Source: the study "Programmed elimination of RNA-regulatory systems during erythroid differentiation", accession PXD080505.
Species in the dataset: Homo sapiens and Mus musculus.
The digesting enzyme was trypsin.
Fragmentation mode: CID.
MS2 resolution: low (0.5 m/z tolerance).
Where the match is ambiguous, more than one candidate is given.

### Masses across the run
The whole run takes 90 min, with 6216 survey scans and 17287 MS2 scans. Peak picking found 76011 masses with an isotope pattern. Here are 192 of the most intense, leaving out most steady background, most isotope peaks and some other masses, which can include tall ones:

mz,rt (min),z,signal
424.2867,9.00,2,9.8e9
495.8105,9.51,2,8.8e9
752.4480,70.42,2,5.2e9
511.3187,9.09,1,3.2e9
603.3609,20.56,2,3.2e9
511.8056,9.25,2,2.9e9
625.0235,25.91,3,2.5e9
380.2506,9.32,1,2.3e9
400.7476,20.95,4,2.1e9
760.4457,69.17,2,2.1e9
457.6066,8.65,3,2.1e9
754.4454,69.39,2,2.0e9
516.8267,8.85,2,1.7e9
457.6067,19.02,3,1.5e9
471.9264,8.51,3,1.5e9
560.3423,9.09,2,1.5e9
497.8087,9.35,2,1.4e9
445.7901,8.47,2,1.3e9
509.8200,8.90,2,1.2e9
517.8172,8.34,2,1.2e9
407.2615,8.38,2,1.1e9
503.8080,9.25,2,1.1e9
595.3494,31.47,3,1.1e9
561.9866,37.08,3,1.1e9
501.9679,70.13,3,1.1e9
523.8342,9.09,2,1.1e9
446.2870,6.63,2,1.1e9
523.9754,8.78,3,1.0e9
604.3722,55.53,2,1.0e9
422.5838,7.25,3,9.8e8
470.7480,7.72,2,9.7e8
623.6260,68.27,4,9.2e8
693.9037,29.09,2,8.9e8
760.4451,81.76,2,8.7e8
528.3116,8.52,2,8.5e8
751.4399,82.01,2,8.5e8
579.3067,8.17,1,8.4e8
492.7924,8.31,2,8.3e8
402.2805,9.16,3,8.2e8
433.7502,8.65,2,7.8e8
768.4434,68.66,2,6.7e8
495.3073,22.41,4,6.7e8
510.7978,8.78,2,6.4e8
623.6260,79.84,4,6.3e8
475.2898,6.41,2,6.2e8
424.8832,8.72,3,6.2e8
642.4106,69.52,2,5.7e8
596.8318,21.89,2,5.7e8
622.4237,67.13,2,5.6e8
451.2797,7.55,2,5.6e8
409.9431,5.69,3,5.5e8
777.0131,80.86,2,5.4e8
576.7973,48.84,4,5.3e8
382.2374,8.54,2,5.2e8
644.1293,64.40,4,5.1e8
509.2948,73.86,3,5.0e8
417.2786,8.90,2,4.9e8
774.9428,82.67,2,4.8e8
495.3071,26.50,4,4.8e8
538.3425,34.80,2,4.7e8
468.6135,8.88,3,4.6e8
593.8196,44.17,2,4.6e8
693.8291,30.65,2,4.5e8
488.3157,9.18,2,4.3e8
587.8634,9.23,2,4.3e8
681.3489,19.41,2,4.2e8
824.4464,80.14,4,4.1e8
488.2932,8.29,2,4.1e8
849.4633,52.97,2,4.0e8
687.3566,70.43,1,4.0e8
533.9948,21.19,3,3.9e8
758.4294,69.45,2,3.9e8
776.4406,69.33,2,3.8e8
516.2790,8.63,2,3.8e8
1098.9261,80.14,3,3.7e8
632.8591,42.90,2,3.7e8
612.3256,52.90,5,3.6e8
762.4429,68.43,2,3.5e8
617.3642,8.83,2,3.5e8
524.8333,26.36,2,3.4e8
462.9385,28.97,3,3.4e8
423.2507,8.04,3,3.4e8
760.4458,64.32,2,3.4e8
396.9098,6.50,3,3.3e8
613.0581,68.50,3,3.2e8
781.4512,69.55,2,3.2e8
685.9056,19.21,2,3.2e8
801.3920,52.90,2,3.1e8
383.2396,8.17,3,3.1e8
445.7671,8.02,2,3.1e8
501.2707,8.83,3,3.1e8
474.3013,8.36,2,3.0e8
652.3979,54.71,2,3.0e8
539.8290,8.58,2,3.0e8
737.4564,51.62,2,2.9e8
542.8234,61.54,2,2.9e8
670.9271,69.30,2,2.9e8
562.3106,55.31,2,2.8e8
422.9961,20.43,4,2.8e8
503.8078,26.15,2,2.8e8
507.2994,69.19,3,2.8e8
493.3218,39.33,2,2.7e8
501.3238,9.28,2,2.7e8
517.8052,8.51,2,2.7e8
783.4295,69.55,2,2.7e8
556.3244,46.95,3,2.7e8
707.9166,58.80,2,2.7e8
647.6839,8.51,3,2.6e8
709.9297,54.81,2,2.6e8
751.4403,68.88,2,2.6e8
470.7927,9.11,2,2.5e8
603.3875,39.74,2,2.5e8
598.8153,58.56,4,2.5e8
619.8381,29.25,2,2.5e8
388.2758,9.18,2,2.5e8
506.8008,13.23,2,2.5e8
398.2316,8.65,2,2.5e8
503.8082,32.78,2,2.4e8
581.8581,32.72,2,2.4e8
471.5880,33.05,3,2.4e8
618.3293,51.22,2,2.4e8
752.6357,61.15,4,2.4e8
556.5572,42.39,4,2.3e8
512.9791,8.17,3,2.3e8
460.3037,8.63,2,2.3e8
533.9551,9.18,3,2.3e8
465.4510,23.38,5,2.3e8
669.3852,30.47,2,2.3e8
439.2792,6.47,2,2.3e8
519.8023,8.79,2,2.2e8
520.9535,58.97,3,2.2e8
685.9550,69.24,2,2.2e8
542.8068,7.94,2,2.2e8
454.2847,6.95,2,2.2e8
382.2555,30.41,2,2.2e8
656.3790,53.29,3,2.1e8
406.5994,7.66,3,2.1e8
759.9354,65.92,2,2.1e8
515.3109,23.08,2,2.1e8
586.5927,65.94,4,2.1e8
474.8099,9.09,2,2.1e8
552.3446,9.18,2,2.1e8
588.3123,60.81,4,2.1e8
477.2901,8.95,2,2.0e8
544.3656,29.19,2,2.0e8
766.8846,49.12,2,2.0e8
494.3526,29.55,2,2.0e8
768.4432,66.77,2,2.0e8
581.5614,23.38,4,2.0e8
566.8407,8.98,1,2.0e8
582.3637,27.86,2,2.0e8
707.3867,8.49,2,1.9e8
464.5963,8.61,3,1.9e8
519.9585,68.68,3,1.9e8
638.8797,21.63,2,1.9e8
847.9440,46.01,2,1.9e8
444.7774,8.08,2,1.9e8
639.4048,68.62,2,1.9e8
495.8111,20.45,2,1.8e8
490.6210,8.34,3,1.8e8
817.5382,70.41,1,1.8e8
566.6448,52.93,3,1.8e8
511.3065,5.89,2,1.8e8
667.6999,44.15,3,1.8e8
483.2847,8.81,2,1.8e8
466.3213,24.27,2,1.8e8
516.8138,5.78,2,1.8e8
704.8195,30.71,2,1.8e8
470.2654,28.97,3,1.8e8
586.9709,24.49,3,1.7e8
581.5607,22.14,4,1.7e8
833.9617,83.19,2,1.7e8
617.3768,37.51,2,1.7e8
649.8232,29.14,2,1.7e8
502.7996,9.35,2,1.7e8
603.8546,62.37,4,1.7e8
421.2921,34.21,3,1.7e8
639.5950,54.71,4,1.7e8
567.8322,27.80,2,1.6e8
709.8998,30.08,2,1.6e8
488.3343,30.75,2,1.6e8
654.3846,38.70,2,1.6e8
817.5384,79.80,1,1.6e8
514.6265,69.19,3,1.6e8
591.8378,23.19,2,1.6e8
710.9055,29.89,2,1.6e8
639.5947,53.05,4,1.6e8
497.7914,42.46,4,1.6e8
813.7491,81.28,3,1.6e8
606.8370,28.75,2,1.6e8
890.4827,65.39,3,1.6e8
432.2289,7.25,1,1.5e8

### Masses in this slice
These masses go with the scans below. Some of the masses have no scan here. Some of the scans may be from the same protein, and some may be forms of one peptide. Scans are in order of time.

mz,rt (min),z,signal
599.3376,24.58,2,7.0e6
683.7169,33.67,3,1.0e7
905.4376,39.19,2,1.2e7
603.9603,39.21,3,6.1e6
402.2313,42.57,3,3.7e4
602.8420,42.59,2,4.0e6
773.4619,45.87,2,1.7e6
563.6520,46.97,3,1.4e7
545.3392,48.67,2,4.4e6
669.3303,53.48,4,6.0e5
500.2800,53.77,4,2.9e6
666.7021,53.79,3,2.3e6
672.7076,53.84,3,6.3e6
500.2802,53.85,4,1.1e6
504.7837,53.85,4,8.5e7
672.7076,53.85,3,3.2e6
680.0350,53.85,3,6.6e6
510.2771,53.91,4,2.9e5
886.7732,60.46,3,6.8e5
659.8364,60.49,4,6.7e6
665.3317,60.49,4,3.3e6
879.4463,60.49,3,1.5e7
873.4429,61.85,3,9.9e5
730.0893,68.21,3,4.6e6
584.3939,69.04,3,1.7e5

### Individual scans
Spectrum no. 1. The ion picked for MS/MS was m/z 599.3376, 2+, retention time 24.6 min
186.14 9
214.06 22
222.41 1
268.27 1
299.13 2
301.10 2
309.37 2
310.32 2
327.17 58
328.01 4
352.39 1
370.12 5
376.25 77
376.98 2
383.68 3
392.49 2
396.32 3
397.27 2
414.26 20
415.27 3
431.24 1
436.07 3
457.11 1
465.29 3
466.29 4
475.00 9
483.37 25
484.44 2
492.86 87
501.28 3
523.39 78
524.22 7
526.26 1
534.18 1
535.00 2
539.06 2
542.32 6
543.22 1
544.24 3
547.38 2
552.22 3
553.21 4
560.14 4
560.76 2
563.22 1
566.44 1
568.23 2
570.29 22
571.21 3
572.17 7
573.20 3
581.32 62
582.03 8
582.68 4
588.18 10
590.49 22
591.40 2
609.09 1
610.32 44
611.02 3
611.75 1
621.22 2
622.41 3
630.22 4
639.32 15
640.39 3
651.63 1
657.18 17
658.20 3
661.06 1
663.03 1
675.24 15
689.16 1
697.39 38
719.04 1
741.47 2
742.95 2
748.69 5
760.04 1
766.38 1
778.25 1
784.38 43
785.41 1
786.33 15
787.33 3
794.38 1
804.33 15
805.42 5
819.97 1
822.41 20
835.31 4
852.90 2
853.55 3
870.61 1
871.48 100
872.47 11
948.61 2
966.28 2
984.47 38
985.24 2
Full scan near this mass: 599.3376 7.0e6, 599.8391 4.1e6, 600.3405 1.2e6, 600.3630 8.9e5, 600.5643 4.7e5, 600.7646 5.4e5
Annotated peaks: y1 +K(tmt) 376.25; y2 +F 523.39; y3 +S 610.32; y4 +S 697.39; y5 +S 784.38; y6 +S 871.48; y7 +I 984.47; y7^2 492.86; y8^2 +V 542.32; b2 +NV 214.06; b3 +I 327.17; b4 +S 414.26; b5 +S 501.28; b6 +S 588.18; b7 +S 675.24; b8 +F 822.41; b5-H2O 483.37; b6-H2O 570.29; b8-H2O 804.33; a2 186.14; a3 299.13; parent-H2O^2 590.49; b4 isotope 415.27; b5-H2O isotope 484.44; y2 isotope 524.22; y5 isotope 785.41; y6 isotope 872.47
Top candidate: NVISSSSFK(tmt) (prob. 0.99)

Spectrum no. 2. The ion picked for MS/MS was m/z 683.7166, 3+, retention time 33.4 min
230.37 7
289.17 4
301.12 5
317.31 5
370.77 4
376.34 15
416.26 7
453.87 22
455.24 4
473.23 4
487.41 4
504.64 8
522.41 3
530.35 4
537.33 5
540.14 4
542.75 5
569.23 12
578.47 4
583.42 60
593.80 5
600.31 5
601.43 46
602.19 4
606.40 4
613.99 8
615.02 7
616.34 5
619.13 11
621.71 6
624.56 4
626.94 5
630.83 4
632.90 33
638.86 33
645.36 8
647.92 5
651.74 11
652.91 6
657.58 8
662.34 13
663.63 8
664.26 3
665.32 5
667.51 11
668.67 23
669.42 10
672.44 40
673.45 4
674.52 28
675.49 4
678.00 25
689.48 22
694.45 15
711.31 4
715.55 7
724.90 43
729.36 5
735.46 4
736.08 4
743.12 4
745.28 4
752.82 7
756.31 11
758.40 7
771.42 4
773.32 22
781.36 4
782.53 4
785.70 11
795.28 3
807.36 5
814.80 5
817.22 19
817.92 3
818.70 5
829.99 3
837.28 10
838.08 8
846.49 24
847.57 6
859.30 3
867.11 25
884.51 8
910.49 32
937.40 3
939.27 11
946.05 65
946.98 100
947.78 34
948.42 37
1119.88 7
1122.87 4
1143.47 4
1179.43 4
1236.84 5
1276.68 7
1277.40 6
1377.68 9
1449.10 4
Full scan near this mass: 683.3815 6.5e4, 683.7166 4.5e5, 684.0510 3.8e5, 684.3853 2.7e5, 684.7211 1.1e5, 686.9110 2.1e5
Annotated peaks: y1 +K(tmt) 376.34; y2 +Q 504.64; y3 +P 601.43; y4 +A 672.44; y5 +I 785.70; y6 +V 884.51; y10 1276.68; y10^2 638.86; y13^2 +TQQ 817.22; y14^2 +V 867.11; b1 +(tmt)-S 317.31; b2 +V 416.26; b4 +TQ 645.36; b10^2 632.90; b11 +I 1377.68; b11^2 689.48; b12^2 +A 724.90; b14^2 +PQ 837.28; b5-NH3 756.31; a1 289.17; b9^2 or y3-H2O 583.42; b5 or b13^2 773.32; parent-H2O^3 678.00; y4 isotope 673.45
Top candidate: (tmt)-SVTQQPGSEVIAPQK(tmt) plus a sodium ion in place of a proton (+21.982 Da), site not determined (prob. 0.90)

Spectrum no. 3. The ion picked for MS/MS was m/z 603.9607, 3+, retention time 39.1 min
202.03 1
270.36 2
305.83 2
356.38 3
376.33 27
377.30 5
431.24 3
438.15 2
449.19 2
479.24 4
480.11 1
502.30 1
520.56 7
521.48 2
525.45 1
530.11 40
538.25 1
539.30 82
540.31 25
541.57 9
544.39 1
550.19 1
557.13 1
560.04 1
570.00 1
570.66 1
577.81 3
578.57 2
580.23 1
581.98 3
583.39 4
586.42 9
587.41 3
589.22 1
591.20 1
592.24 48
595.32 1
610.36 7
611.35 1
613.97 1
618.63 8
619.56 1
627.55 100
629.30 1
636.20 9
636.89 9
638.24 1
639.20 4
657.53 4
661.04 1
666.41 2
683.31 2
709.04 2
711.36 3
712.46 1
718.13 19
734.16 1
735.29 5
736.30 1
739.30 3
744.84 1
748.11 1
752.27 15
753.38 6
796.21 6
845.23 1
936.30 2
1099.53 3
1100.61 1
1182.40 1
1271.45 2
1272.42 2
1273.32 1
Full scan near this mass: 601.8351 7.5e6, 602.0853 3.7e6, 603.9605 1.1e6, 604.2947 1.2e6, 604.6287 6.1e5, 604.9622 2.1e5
Annotated peaks: y1 +K(tmt) 376.33; y2 +Y 539.30; y2^2 270.36; y3 +A 610.36; y4 +T 711.36; y4^2 356.38; y7^2 +PSY 530.11; y8^2 +L 586.42; y9^2 +C(cam) 666.41; b4 479.24; b5 +C(cam) 639.20; b6 +L 752.27; b9 +PSY 1099.53; b11 +TA 1271.45; b11^2 636.20; b12^2 +Y 718.13; b6-NH3 735.29; b11-H2O^2 627.55; b9-H2O^2 or b9-NH3^2 541.57; b10-H2O^2 or y3-H2O 592.24; y1 isotope 377.30; b4 isotope 480.11; y2 isotope 540.31; y3 isotope 611.35; y4 isotope 712.46; b6-NH3 isotope 736.30; b6 isotope 753.38; b9 isotope 1100.61; b11 isotope 1272.42
Top candidate: NSNYC(cam)LPSYTAYK(tmt) (prob. 0.99)

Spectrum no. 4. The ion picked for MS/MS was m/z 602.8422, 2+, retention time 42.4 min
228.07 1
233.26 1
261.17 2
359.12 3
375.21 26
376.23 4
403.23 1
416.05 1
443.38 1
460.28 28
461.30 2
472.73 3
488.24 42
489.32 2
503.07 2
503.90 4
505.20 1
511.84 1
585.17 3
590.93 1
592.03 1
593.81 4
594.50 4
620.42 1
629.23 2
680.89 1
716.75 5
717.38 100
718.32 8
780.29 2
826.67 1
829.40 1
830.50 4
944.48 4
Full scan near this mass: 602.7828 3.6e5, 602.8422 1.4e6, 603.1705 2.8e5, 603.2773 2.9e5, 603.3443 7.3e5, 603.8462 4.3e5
Annotated peaks: y1 +K(tmt) 376.23; y4 +PDE 717.38; y5 +I 830.50; y6 +N 944.48; y6^2 472.73; b2 +IF 261.17; b3 +N 375.21; b4 +I 488.24; b5 +P 585.17; b7 +DE 829.40; a4 460.28; parent-H2O^2 593.81; b4 isotope 489.32; y4 isotope 718.32
Top candidate: IFNIPDEK(tmt) (prob. 0.99)

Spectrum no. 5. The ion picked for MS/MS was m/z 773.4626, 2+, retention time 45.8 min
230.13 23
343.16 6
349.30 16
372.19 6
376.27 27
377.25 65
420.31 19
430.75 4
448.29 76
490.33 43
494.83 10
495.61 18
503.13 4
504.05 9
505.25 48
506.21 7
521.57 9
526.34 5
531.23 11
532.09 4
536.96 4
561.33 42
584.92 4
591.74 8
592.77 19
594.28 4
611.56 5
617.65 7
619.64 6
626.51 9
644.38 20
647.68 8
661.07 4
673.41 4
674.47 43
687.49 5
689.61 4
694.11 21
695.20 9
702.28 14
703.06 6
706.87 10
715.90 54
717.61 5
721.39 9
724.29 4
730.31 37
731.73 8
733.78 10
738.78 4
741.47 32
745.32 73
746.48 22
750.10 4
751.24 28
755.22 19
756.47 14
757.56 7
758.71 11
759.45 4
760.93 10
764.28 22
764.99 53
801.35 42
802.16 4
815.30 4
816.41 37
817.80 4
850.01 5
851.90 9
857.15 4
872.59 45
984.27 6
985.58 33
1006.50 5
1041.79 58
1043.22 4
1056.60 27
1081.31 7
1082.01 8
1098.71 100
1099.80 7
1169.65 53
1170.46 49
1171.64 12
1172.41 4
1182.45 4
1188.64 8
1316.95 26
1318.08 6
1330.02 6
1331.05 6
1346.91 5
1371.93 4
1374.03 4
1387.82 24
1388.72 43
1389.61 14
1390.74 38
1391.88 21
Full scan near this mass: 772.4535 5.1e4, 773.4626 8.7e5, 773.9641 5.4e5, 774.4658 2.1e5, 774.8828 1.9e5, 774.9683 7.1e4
Annotated peaks: y1 +K(tmt) 376.27; y2 +N 490.33; y3 +A 561.33; y4 +L 674.47; y5 +A 745.32; y6 +A 816.41; y8 +PQ 1041.79; y8^2 521.57; y9 +G 1098.71; y10 +A 1169.65; b1 +(tmt)-F 377.25; b2 +A 448.29; b3 +G 505.25; b5 +PQ 730.31; b6 +A 801.35; b7 +A 872.59; b8 +L 985.58; b9 +A 1056.60; a1 349.30; a2 420.31; parent-H2O^2 764.28; b3 isotope 506.21; y5 isotope 746.48; b6 isotope 802.16; y9 isotope 1099.80; y10 isotope 1170.46
Top candidate: (tmt)-FAGPQAALANK(tmt) (prob. 0.99)

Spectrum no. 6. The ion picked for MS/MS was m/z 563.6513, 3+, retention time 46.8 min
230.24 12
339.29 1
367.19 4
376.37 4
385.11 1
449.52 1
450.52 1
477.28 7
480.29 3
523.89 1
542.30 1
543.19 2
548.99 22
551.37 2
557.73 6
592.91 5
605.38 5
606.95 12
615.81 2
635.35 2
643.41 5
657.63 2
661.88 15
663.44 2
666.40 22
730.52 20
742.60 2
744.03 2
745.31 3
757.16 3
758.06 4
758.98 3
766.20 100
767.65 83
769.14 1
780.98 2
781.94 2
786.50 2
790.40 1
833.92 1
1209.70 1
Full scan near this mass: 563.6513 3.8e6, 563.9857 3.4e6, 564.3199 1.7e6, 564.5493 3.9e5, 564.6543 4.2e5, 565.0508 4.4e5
Annotated peaks: no ion series assigned
Top candidate: none found

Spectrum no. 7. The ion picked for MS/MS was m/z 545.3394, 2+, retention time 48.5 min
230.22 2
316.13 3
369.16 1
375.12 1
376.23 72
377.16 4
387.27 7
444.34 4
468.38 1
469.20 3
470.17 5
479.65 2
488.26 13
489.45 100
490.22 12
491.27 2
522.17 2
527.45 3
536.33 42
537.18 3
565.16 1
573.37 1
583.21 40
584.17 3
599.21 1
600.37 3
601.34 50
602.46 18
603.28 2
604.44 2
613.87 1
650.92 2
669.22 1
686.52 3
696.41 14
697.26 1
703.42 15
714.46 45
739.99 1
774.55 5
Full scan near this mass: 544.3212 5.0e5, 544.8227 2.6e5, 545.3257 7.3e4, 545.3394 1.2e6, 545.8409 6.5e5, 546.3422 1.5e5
Annotated peaks: y1 +K(tmt) 376.23; y2 +L 489.45; y3 +L 602.46; y4 +T 703.42; y5 +A 774.55; y6^2 +I 444.34; b3 +SDI 316.13; b4 +A 387.27; b5 +T 488.26; b6 +L 601.34; b7 +L 714.46; b5-H2O 470.17; b7-H2O 696.41; parent-H2O^2 536.33; y1 isotope 377.16; y3 isotope 603.28; b7-H2O isotope 697.26
Top candidate: SDIATLLK(tmt) (prob. 0.99)

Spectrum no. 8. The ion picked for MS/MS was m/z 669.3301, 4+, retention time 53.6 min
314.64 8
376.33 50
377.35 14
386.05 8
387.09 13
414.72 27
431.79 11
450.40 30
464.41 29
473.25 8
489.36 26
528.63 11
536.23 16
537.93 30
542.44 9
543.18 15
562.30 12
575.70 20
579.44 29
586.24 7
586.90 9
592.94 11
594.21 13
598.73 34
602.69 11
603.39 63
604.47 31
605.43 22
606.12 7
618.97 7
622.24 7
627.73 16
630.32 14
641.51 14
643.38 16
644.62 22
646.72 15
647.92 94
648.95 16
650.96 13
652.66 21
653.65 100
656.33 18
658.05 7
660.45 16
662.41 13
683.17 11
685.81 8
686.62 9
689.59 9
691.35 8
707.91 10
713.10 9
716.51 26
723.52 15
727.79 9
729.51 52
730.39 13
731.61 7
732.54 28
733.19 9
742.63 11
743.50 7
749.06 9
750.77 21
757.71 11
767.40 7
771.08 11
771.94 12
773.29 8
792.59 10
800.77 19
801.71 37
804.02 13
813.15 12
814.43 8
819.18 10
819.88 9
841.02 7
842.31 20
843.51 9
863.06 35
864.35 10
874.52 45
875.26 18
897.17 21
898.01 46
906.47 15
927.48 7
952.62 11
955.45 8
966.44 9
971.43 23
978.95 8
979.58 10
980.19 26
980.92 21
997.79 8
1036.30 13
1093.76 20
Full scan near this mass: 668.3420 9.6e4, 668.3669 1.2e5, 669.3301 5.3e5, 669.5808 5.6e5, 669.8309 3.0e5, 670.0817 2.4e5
Annotated peaks: y1 +K(tmt) 376.33; y2 +I 489.36; y3 +N 603.39; y4 +I 716.51; y10^2 686.62; y14^2 874.52; y16^2 +GV 952.62; b3 +(tmt)-C(cam)EH 656.33; b5^2 +DG 414.72; b6 +V 927.48; b6^2 464.41; b7^2 +M(ox) 537.93; b14^2 863.06; b15^2 +S 906.47; b16^2 +F 980.19; b18^2 +IN 1093.76; y1 isotope 377.35; y3 isotope 604.47
Top candidate: (tmt)-C(cam)EHDGVM(ox)TGANGEVSFINIK(tmt), carrying a sodium ion in place of a proton (+21.982 Da) at an undetermined site (prob. 0.90)

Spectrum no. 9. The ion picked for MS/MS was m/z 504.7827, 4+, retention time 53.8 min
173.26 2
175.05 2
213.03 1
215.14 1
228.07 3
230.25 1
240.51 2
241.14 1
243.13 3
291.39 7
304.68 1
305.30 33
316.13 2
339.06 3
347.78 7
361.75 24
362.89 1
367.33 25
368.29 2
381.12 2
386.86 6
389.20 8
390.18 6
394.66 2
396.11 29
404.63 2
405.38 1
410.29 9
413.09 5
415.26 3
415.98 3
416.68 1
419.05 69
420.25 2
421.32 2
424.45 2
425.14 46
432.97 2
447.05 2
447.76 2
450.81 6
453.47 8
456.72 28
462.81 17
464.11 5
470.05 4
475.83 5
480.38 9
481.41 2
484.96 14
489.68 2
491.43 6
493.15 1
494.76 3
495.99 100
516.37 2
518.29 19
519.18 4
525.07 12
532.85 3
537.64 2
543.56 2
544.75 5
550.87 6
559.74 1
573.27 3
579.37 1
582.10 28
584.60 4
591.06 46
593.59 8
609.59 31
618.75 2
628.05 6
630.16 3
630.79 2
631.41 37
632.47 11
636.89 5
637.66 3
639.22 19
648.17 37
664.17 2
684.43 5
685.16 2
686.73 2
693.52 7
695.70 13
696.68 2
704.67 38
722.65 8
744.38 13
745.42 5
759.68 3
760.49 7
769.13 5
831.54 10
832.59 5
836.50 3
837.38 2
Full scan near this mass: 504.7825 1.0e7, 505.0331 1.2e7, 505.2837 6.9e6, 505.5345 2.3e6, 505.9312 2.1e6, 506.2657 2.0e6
Annotated peaks: y3 +TLR 389.20; y4 +E 518.29; y5 +I 631.41; y6 +I 744.38; y7 +S 831.54; y8^2 +H 484.96; y10^2 +PD 591.06; y11^2 +N 648.17; y12^2 +I 704.67; b1 +(tmt)-H 367.33; b2 +L 480.38; b3^2 +E 305.30; b4^2 +I 361.75; b5 +N 836.50; b5^2 419.05; b7^2 +PD 525.07; b8^2 +H 593.59; b8^3 396.11; b9^2 +S 636.89; b9^3 425.14; b10^3 +I 462.81; y10-H2O^2 582.10; b1 isotope 368.29; b2 isotope 481.41; y4 isotope 519.18; y5 isotope 632.47; y6 isotope 745.42; y7 isotope 832.59; b5 isotope 837.38
Top candidate: (tmt)-HLEINPDHSIIETLR (prob. 0.99)

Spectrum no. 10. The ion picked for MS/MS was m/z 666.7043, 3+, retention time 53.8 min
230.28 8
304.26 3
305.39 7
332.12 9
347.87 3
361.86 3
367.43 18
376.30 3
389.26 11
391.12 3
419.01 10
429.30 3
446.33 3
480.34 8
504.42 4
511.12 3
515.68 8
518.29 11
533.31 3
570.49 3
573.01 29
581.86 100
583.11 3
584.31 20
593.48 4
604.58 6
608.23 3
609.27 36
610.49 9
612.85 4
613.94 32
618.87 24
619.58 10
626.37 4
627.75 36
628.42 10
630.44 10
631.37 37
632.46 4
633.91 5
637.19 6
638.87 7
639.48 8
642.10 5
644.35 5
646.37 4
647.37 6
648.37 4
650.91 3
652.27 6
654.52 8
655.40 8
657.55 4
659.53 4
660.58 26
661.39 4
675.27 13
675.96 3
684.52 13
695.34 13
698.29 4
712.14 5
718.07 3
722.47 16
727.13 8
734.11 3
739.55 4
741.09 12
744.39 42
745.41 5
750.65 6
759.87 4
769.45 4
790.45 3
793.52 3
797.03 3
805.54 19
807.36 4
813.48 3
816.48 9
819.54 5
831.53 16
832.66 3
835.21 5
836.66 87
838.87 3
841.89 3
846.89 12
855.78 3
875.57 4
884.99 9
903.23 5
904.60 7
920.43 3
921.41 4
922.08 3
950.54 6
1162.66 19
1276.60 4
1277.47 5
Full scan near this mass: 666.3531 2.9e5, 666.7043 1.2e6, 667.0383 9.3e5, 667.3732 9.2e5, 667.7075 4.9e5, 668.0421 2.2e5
Compared with scan 9, the neutral mass is about 18.01 Da lighter. The peaks in common include that scan's b2, b5, y3, y4, y5, y6 and y7. Shifted by that mass, divided by the ion's charge: scan 9's b7^2 to 515.68, b8^2 to 584.31, b9^2 to 627.75, y10^2 to 581.86, y11^2 to 638.87.
Annotated peaks: y3 +TLR 389.26; y4 +E 518.29; y5 +I 631.37; y6 +I 744.39; y7 +S 831.53; y9^2 +D(-h2o)H 533.31; y10 +P 1162.66; y10^2 581.86; y11 +N 1276.60; y11^2 638.87; y12^2 +I 695.34; y14^2 +LE 816.48; b2 +(tmt)-HL 480.34; b3 +E 609.27; b4 +I 722.47; b5 +N 836.66; b7^2 +PD(-h2o) 515.68; b8^2 +H 584.31; b9^2 +S 627.75; b10^2 +I 684.52; b11^2 +I 741.09; b12^2 +E 805.54; y10-H2O^2 573.01; b9-H2O^2 618.87; b13-H2O^2 846.89; b5^2 or b9^3 419.01; y5 isotope 632.46; y6 isotope 745.41; y7 isotope 832.66
Top candidate: (tmt)-HLEINPD(-h2o)HSIIETLR (prob. 0.85)

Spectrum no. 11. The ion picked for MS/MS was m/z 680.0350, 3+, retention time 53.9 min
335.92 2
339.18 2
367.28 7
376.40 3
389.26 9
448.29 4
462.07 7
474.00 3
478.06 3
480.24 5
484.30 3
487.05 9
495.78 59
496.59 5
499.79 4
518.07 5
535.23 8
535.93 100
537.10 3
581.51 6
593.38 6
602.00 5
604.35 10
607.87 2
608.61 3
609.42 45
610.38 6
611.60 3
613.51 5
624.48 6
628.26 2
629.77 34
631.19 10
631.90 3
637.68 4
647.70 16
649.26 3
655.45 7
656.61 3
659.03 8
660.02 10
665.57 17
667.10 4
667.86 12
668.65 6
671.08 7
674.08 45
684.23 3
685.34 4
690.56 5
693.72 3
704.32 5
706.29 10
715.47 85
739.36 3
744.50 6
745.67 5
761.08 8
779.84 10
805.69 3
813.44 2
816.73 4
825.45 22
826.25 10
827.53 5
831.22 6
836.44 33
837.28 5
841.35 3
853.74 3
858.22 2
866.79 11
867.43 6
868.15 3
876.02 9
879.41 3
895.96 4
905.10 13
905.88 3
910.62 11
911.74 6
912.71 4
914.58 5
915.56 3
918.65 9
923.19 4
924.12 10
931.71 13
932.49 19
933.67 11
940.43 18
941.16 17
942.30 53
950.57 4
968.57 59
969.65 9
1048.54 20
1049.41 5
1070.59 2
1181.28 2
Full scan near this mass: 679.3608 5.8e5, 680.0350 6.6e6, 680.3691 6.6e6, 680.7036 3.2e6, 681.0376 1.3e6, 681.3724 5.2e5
Against scan 9, the neutral mass is about 21.98 Da heavier. Shared peaks include scan 9's b1, b2, y3, y5 and y6. Shifted by that mass, divided by the ion's charge: scan 9's b7^2 to 535.93, b8^2 to 604.35, b9^2 to 647.70, y11^2 to 659.03, y12^2 to 715.47.
Annotated peaks: y3 +TLR 389.26; y5 +IE 631.19; y6 +I 744.50; y8 +HS 968.57; y11^2 +NPD(na) 659.03; y12^2 +I 715.47; y13^2 +E 779.84; b1 +(tmt)-H 367.28; b2 +L 480.24; b3 +E 609.42; b7 1070.59; b7^2 535.93; b8^2 +H 604.35; b9^2 +S 647.70; b11^2 +II 761.08; b12^2 +E 825.45; b13^2 +T 876.02; b14^2 +L 932.49; b5 or y14^2 836.44; parent-H2O^3 674.08; b3 isotope 610.38; y8 isotope 969.65
Top candidate: (tmt)-HLEINPDHSIIETLR + a sodium ion in place of a proton (+21.982 Da) (site open) (prob. 0.90)

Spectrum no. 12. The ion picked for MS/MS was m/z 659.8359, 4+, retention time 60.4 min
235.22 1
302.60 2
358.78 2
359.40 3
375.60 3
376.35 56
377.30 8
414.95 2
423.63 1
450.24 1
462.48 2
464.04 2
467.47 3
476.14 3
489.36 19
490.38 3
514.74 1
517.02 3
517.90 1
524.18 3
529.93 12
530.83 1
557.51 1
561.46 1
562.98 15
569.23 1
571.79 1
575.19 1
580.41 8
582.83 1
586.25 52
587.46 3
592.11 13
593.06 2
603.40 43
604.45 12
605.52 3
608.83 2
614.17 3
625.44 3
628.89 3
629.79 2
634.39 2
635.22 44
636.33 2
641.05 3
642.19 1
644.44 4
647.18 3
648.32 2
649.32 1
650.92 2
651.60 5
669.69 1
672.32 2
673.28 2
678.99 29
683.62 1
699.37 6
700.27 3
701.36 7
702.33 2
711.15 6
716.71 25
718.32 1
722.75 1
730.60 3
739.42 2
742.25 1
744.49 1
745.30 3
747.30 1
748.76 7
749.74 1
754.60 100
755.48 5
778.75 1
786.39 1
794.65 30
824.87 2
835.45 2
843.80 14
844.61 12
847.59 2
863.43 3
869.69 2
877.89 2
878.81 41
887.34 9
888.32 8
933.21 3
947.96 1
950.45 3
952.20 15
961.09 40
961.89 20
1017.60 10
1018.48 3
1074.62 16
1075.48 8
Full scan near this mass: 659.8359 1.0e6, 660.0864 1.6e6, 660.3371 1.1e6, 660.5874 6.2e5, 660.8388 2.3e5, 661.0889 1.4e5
Against scan 8, the neutral mass is about 37.98 Da lighter. Recurring here: that scan's y1, y2, y3 and y4. Shifted by that mass, divided by the ion's charge: scan 8's b14^2 to 843.80, b15^2 to 887.34, b16^2 to 961.09, b18^2 to 1074.62.
Annotated peaks: y1 +K(tmt) 376.35; y2 +I 489.36; y3 +N 603.40; y4 +I 716.71; y4^2 358.78; y11^2 711.15; b7^2 529.93; b8^2 +T 580.41; b10^2 +GA 644.44; b13^2 +NGE 794.65; b14^2 +V 843.80; b15^2 +S 887.34; b16^2 +F 961.09; b17^2 +I 1017.60; b18^2 +N 1074.62; b10-H2O^2 635.22; b16-H2O^2 952.20; b15-H2O^2 or b15-NH3^2 878.81; y1 isotope 377.30; y2 isotope 490.38; y3 isotope 604.45
Top candidate: (tmt)-C(cam)EHDGVMTGANGEVSFINIK(tmt) (prob. 0.99)

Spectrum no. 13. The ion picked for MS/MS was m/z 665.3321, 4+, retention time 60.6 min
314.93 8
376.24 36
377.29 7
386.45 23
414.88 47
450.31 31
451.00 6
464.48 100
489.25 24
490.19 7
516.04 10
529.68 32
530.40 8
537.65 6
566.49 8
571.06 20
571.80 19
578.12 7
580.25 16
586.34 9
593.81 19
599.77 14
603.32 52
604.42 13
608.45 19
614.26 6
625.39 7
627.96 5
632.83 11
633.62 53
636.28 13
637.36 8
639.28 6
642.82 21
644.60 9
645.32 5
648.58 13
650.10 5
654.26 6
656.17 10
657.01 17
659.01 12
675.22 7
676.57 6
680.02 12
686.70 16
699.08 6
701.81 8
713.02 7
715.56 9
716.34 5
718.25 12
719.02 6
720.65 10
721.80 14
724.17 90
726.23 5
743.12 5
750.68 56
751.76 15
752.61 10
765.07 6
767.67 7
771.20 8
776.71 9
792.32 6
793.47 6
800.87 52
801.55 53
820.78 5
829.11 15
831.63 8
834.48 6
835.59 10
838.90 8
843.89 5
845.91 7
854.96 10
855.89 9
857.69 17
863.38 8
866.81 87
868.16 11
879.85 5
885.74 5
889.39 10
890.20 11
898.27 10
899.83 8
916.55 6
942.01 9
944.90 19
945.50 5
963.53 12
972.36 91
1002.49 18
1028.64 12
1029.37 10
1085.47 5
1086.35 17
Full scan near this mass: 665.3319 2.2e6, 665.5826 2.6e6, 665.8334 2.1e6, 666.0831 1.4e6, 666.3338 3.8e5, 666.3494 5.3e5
Relative to scan 8, this peptide measures about 15.99 Da lighter. Recurring here: scan 8's b3, b5^2, b6^2, y1, y2, y3 and y10^2. Moved by the same mass, divided by the ion's charge: scan 8's b7^2 to 529.68, b14^2 to 854.96, b15^2 to 898.27, b16^2 to 972.36, b18^2 to 1085.47.
Annotated peaks: y1 +K(tmt) 376.24; y2 +I 489.25; y3 +N 603.32; y5 +FI 863.38; y10^2 686.70; y11^2 +A 721.80; y12^2 +G 750.68; y13^2 +T 800.87; y14^2 +M 866.81; y16^2 +GV 944.90; b3 +(tmt)-C(cam)EH 656.17; b4 +D 771.20; b5^2 +G 414.88; b6^2 +V 464.48; b7^2 +M 529.68; b8^2 +T 580.25; b10^2 +GA 644.60; b14^2 854.96; b15^2 +S 898.27; b16^2 +F 972.36; b17^2 +I 1028.64; b18^2 +N 1085.47; y3-NH3 586.34; y1 isotope 377.29; y2 isotope 490.19; y3 isotope 604.42
Top candidate: (tmt)-C(cam)EHDGVMTGANGEVSFINIK(tmt) + a sodium ion in place of a proton (+21.982 Da) (site open) (prob. 0.90)

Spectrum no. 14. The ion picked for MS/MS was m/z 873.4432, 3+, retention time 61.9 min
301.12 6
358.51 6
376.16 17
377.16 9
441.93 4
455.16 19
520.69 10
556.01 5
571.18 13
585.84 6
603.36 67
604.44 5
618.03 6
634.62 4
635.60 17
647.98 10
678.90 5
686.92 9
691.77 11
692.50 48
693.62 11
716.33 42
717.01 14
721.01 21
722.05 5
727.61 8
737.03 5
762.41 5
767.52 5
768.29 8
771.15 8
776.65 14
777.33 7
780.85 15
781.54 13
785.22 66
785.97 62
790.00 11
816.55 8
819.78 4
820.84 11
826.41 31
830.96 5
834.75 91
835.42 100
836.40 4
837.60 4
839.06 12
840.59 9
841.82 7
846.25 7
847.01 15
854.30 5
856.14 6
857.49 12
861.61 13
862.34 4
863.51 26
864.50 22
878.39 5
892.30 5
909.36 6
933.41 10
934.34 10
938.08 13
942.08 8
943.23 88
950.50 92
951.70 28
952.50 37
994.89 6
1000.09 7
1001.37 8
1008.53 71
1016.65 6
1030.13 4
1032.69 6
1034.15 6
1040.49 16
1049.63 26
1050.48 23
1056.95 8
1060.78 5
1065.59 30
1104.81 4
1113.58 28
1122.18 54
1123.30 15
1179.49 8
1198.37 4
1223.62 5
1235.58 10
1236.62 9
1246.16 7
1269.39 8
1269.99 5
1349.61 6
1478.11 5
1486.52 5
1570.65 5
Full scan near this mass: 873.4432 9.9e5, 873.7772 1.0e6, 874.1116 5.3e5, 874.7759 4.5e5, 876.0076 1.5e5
Against scan 12, this peptide measures about 18.01 Da lighter. The peaks in common include that scan's y1, y3 and y4. Shifted by that mass, divided by the ion's charge: that scan's b7^2 to 520.69, b8^2 to 571.18, b10^2 to 635.60, b13^2 to 785.22, b14^2 to 834.75.
Annotated peaks: y1 +K(tmt) 376.16; y3 +NI 603.36; y4 +I 716.33; y5 +F 863.51; y6 +S 950.50; y7 +V 1049.63; y9 +GE 1235.58; y10 +N 1349.61; y13^2 +TGA 790.00; y16^2 +GVM 933.41; b6 909.36; b6^2 455.16; b7 +M 1040.49; b7^2 520.69; b8^2 +T 571.18; b9 +G 1198.37; b10 +A 1269.39; b10^2 635.60; b11^2 +N 692.50; b12^2 +G 721.01; b13^2 +E 785.22; b14^2 +V 834.75; b15^2 +S 878.39; b17^2 +FI 1008.53; b18^2 +N 1065.59; b19^2 +I 1122.18; y13-H2O^2 780.85; y3 isotope 604.44; y6 isotope 951.70; y9 isotope 1236.62
Top candidate: (tmt)-C(cam)EHD(-h2o)GVMTGANGEVSFINIK(tmt) (prob. 0.70); (tmt)-C(cam)E(-h2o)HDGVMTGANGEVSFINIK(tmt) (prob. 0.15)
The doubt is over which residue is modified.

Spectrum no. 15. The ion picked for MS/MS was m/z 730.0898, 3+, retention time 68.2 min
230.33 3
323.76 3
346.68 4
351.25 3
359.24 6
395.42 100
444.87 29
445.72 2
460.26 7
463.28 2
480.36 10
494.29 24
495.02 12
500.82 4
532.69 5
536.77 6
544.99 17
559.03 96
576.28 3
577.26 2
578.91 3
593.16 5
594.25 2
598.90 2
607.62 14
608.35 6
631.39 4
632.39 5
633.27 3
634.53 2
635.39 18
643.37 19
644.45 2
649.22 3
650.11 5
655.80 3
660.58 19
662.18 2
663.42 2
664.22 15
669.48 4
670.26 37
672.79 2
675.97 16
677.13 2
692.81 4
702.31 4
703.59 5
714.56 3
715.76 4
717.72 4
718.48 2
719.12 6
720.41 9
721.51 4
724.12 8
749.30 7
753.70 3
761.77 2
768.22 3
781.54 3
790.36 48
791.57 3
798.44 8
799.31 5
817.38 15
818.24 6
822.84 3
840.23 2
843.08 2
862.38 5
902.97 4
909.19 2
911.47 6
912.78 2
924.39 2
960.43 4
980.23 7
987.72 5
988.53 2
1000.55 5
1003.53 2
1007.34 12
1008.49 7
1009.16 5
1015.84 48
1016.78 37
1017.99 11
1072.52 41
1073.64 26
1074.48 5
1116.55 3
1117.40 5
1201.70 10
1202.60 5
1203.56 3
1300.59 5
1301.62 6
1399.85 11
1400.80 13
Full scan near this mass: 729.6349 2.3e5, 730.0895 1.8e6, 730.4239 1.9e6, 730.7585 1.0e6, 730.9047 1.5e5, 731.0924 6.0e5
Annotated peaks: y6 862.38; y8 +PL 1072.52; y9 +E 1201.70; y11 +VV 1399.85; b3^2 +(tmt)-SK(tmt)D 395.42; b4^2 +V 444.87; b5 +V 987.72; b5^2 494.29; b6^2 +E 559.03; b7^2 +P 607.62; b8^2 +L 664.22; b9^2 +L 720.41; b10^2 +R 798.44; b5 isotope 988.53; y8 isotope 1073.64; y9 isotope 1202.60
Top candidate: (tmt)-SK(tmt)DVVEPLLRPQWY (prob. 0.99)

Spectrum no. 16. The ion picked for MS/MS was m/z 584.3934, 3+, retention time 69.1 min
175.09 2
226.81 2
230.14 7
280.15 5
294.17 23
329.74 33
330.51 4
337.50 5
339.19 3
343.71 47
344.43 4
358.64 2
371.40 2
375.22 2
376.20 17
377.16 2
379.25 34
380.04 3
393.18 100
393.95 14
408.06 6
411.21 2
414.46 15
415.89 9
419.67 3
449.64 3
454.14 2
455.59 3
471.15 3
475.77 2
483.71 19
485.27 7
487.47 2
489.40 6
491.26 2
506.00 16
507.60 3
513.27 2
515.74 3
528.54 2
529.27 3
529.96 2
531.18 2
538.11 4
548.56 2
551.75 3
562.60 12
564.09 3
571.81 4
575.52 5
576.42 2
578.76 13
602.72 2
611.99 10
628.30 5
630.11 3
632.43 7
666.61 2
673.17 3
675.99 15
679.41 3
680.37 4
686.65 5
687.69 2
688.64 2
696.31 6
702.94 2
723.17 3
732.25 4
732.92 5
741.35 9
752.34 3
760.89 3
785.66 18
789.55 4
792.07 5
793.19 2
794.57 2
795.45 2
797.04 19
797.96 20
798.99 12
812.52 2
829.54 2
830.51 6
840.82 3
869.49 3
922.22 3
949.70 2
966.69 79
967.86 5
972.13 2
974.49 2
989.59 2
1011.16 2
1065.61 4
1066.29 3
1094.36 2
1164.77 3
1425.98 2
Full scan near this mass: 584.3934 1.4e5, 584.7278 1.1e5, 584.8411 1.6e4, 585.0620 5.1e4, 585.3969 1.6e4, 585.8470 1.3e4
Annotated peaks: y1 +R 175.09; y4 +QIL 529.27; y6 +LV 741.35; y7 +Q 869.49; y8 +P 966.69; y8^2 483.71; y9 +V 1065.61; y10 +V 1164.77; b1^2 +(tmt)-K(tmt) 294.17; b2 +V 686.65; b2^2 343.71; b3 +V 785.66; b3^2 393.18; b5^2 +PQ 506.00; b6^2 +L 562.60; b7^2 +V 611.99; b8^2 +Q 675.99; parent-H2O^3 578.76; b2 isotope 687.69; y8 isotope 967.86
Top candidate: (tmt)-K(tmt)VVPQLVQILR (prob. 0.99)

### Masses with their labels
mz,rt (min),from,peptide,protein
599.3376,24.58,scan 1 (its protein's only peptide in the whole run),NVISSSSFK(tmt),Gps1 (rests on one peptide)
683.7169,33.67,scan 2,"(tmt)-SVTQQPGSEVIAPQK(tmt) and a sodium ion in place of a proton (+21.982 Da), position not fixed by the fragments",Vars1
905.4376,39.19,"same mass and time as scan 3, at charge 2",NSNYC(cam)LPSYTAYK(tmt),Usp15
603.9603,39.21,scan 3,NSNYC(cam)LPSYTAYK(tmt),Usp15
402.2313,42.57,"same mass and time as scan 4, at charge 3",IFNIPDEK(tmt),Usp15
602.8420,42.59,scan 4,IFNIPDEK(tmt),Usp15
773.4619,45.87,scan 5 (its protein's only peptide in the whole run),(tmt)-FAGPQAALANK(tmt),Eif2a (rests on one peptide)
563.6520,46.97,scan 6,unknown,-
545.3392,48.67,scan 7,SDIATLLK(tmt),Usp15
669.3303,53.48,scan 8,(tmt)-C(cam)EHDGVM(ox)TGANGEVSFINIK(tmt) with a sodium ion in place of a proton (+21.982 Da) (unlocalised),Eif3d
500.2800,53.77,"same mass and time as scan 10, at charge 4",(tmt)-HLEINPD(-h2o)HSIIETLR,Hsp90aa1
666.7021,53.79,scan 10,(tmt)-HLEINPD(-h2o)HSIIETLR,Hsp90aa1
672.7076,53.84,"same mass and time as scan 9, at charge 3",(tmt)-HLEINPDHSIIETLR,Hsp90aa1
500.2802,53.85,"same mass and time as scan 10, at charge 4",(tmt)-HLEINPD(-h2o)HSIIETLR,Hsp90aa1
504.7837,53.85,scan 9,(tmt)-HLEINPDHSIIETLR,Hsp90aa1
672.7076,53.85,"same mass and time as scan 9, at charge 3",(tmt)-HLEINPDHSIIETLR,Hsp90aa1
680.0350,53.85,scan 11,"(tmt)-HLEINPDHSIIETLR and a sodium ion in place of a proton (+21.982 Da), position not fixed by the fragments",Hsp90aa1
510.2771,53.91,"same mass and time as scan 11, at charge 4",(tmt)-HLEINPDHSIIETLR with a sodium ion in place of a proton (+21.982 Da); the site is not settled,Hsp90aa1
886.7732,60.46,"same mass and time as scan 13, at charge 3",(tmt)-C(cam)EHDGVMTGANGEVSFINIK(tmt) + a sodium ion in place of a proton (+21.982 Da) (site open),Eif3d
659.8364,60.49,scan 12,(tmt)-C(cam)EHDGVMTGANGEVSFINIK(tmt),Eif3d
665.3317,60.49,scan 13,"(tmt)-C(cam)EHDGVMTGANGEVSFINIK(tmt), carrying a sodium ion in place of a proton (+21.982 Da) at an undetermined site",Eif3d
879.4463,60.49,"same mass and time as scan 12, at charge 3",(tmt)-C(cam)EHDGVMTGANGEVSFINIK(tmt),Eif3d
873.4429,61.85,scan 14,(tmt)-C(cam)EHD(-h2o)GVMTGANGEVSFINIK(tmt) (site uncertain),Eif3d
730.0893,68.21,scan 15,(tmt)-SK(tmt)DVVEPLLRPQWY,Vars1
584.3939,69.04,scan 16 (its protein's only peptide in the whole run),(tmt)-K(tmt)VVPQLVQILR,Ap1g2 (rests on one peptide)

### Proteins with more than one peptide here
- Scans 2 and 15: 2 peptides of Valine--tRNA ligase (Vars1, Q9Z1Q9). These scans cover residues 215-229 and 665-678 of its 1263 residues.
- Scans 3, 4 and 7: 3 peptides of Ubiquitin carboxyl-terminal hydrolase 15 (Usp15, Q8R5H1). These scans cover residues 14-21, 168-175 and 260-272 of its 981 residues.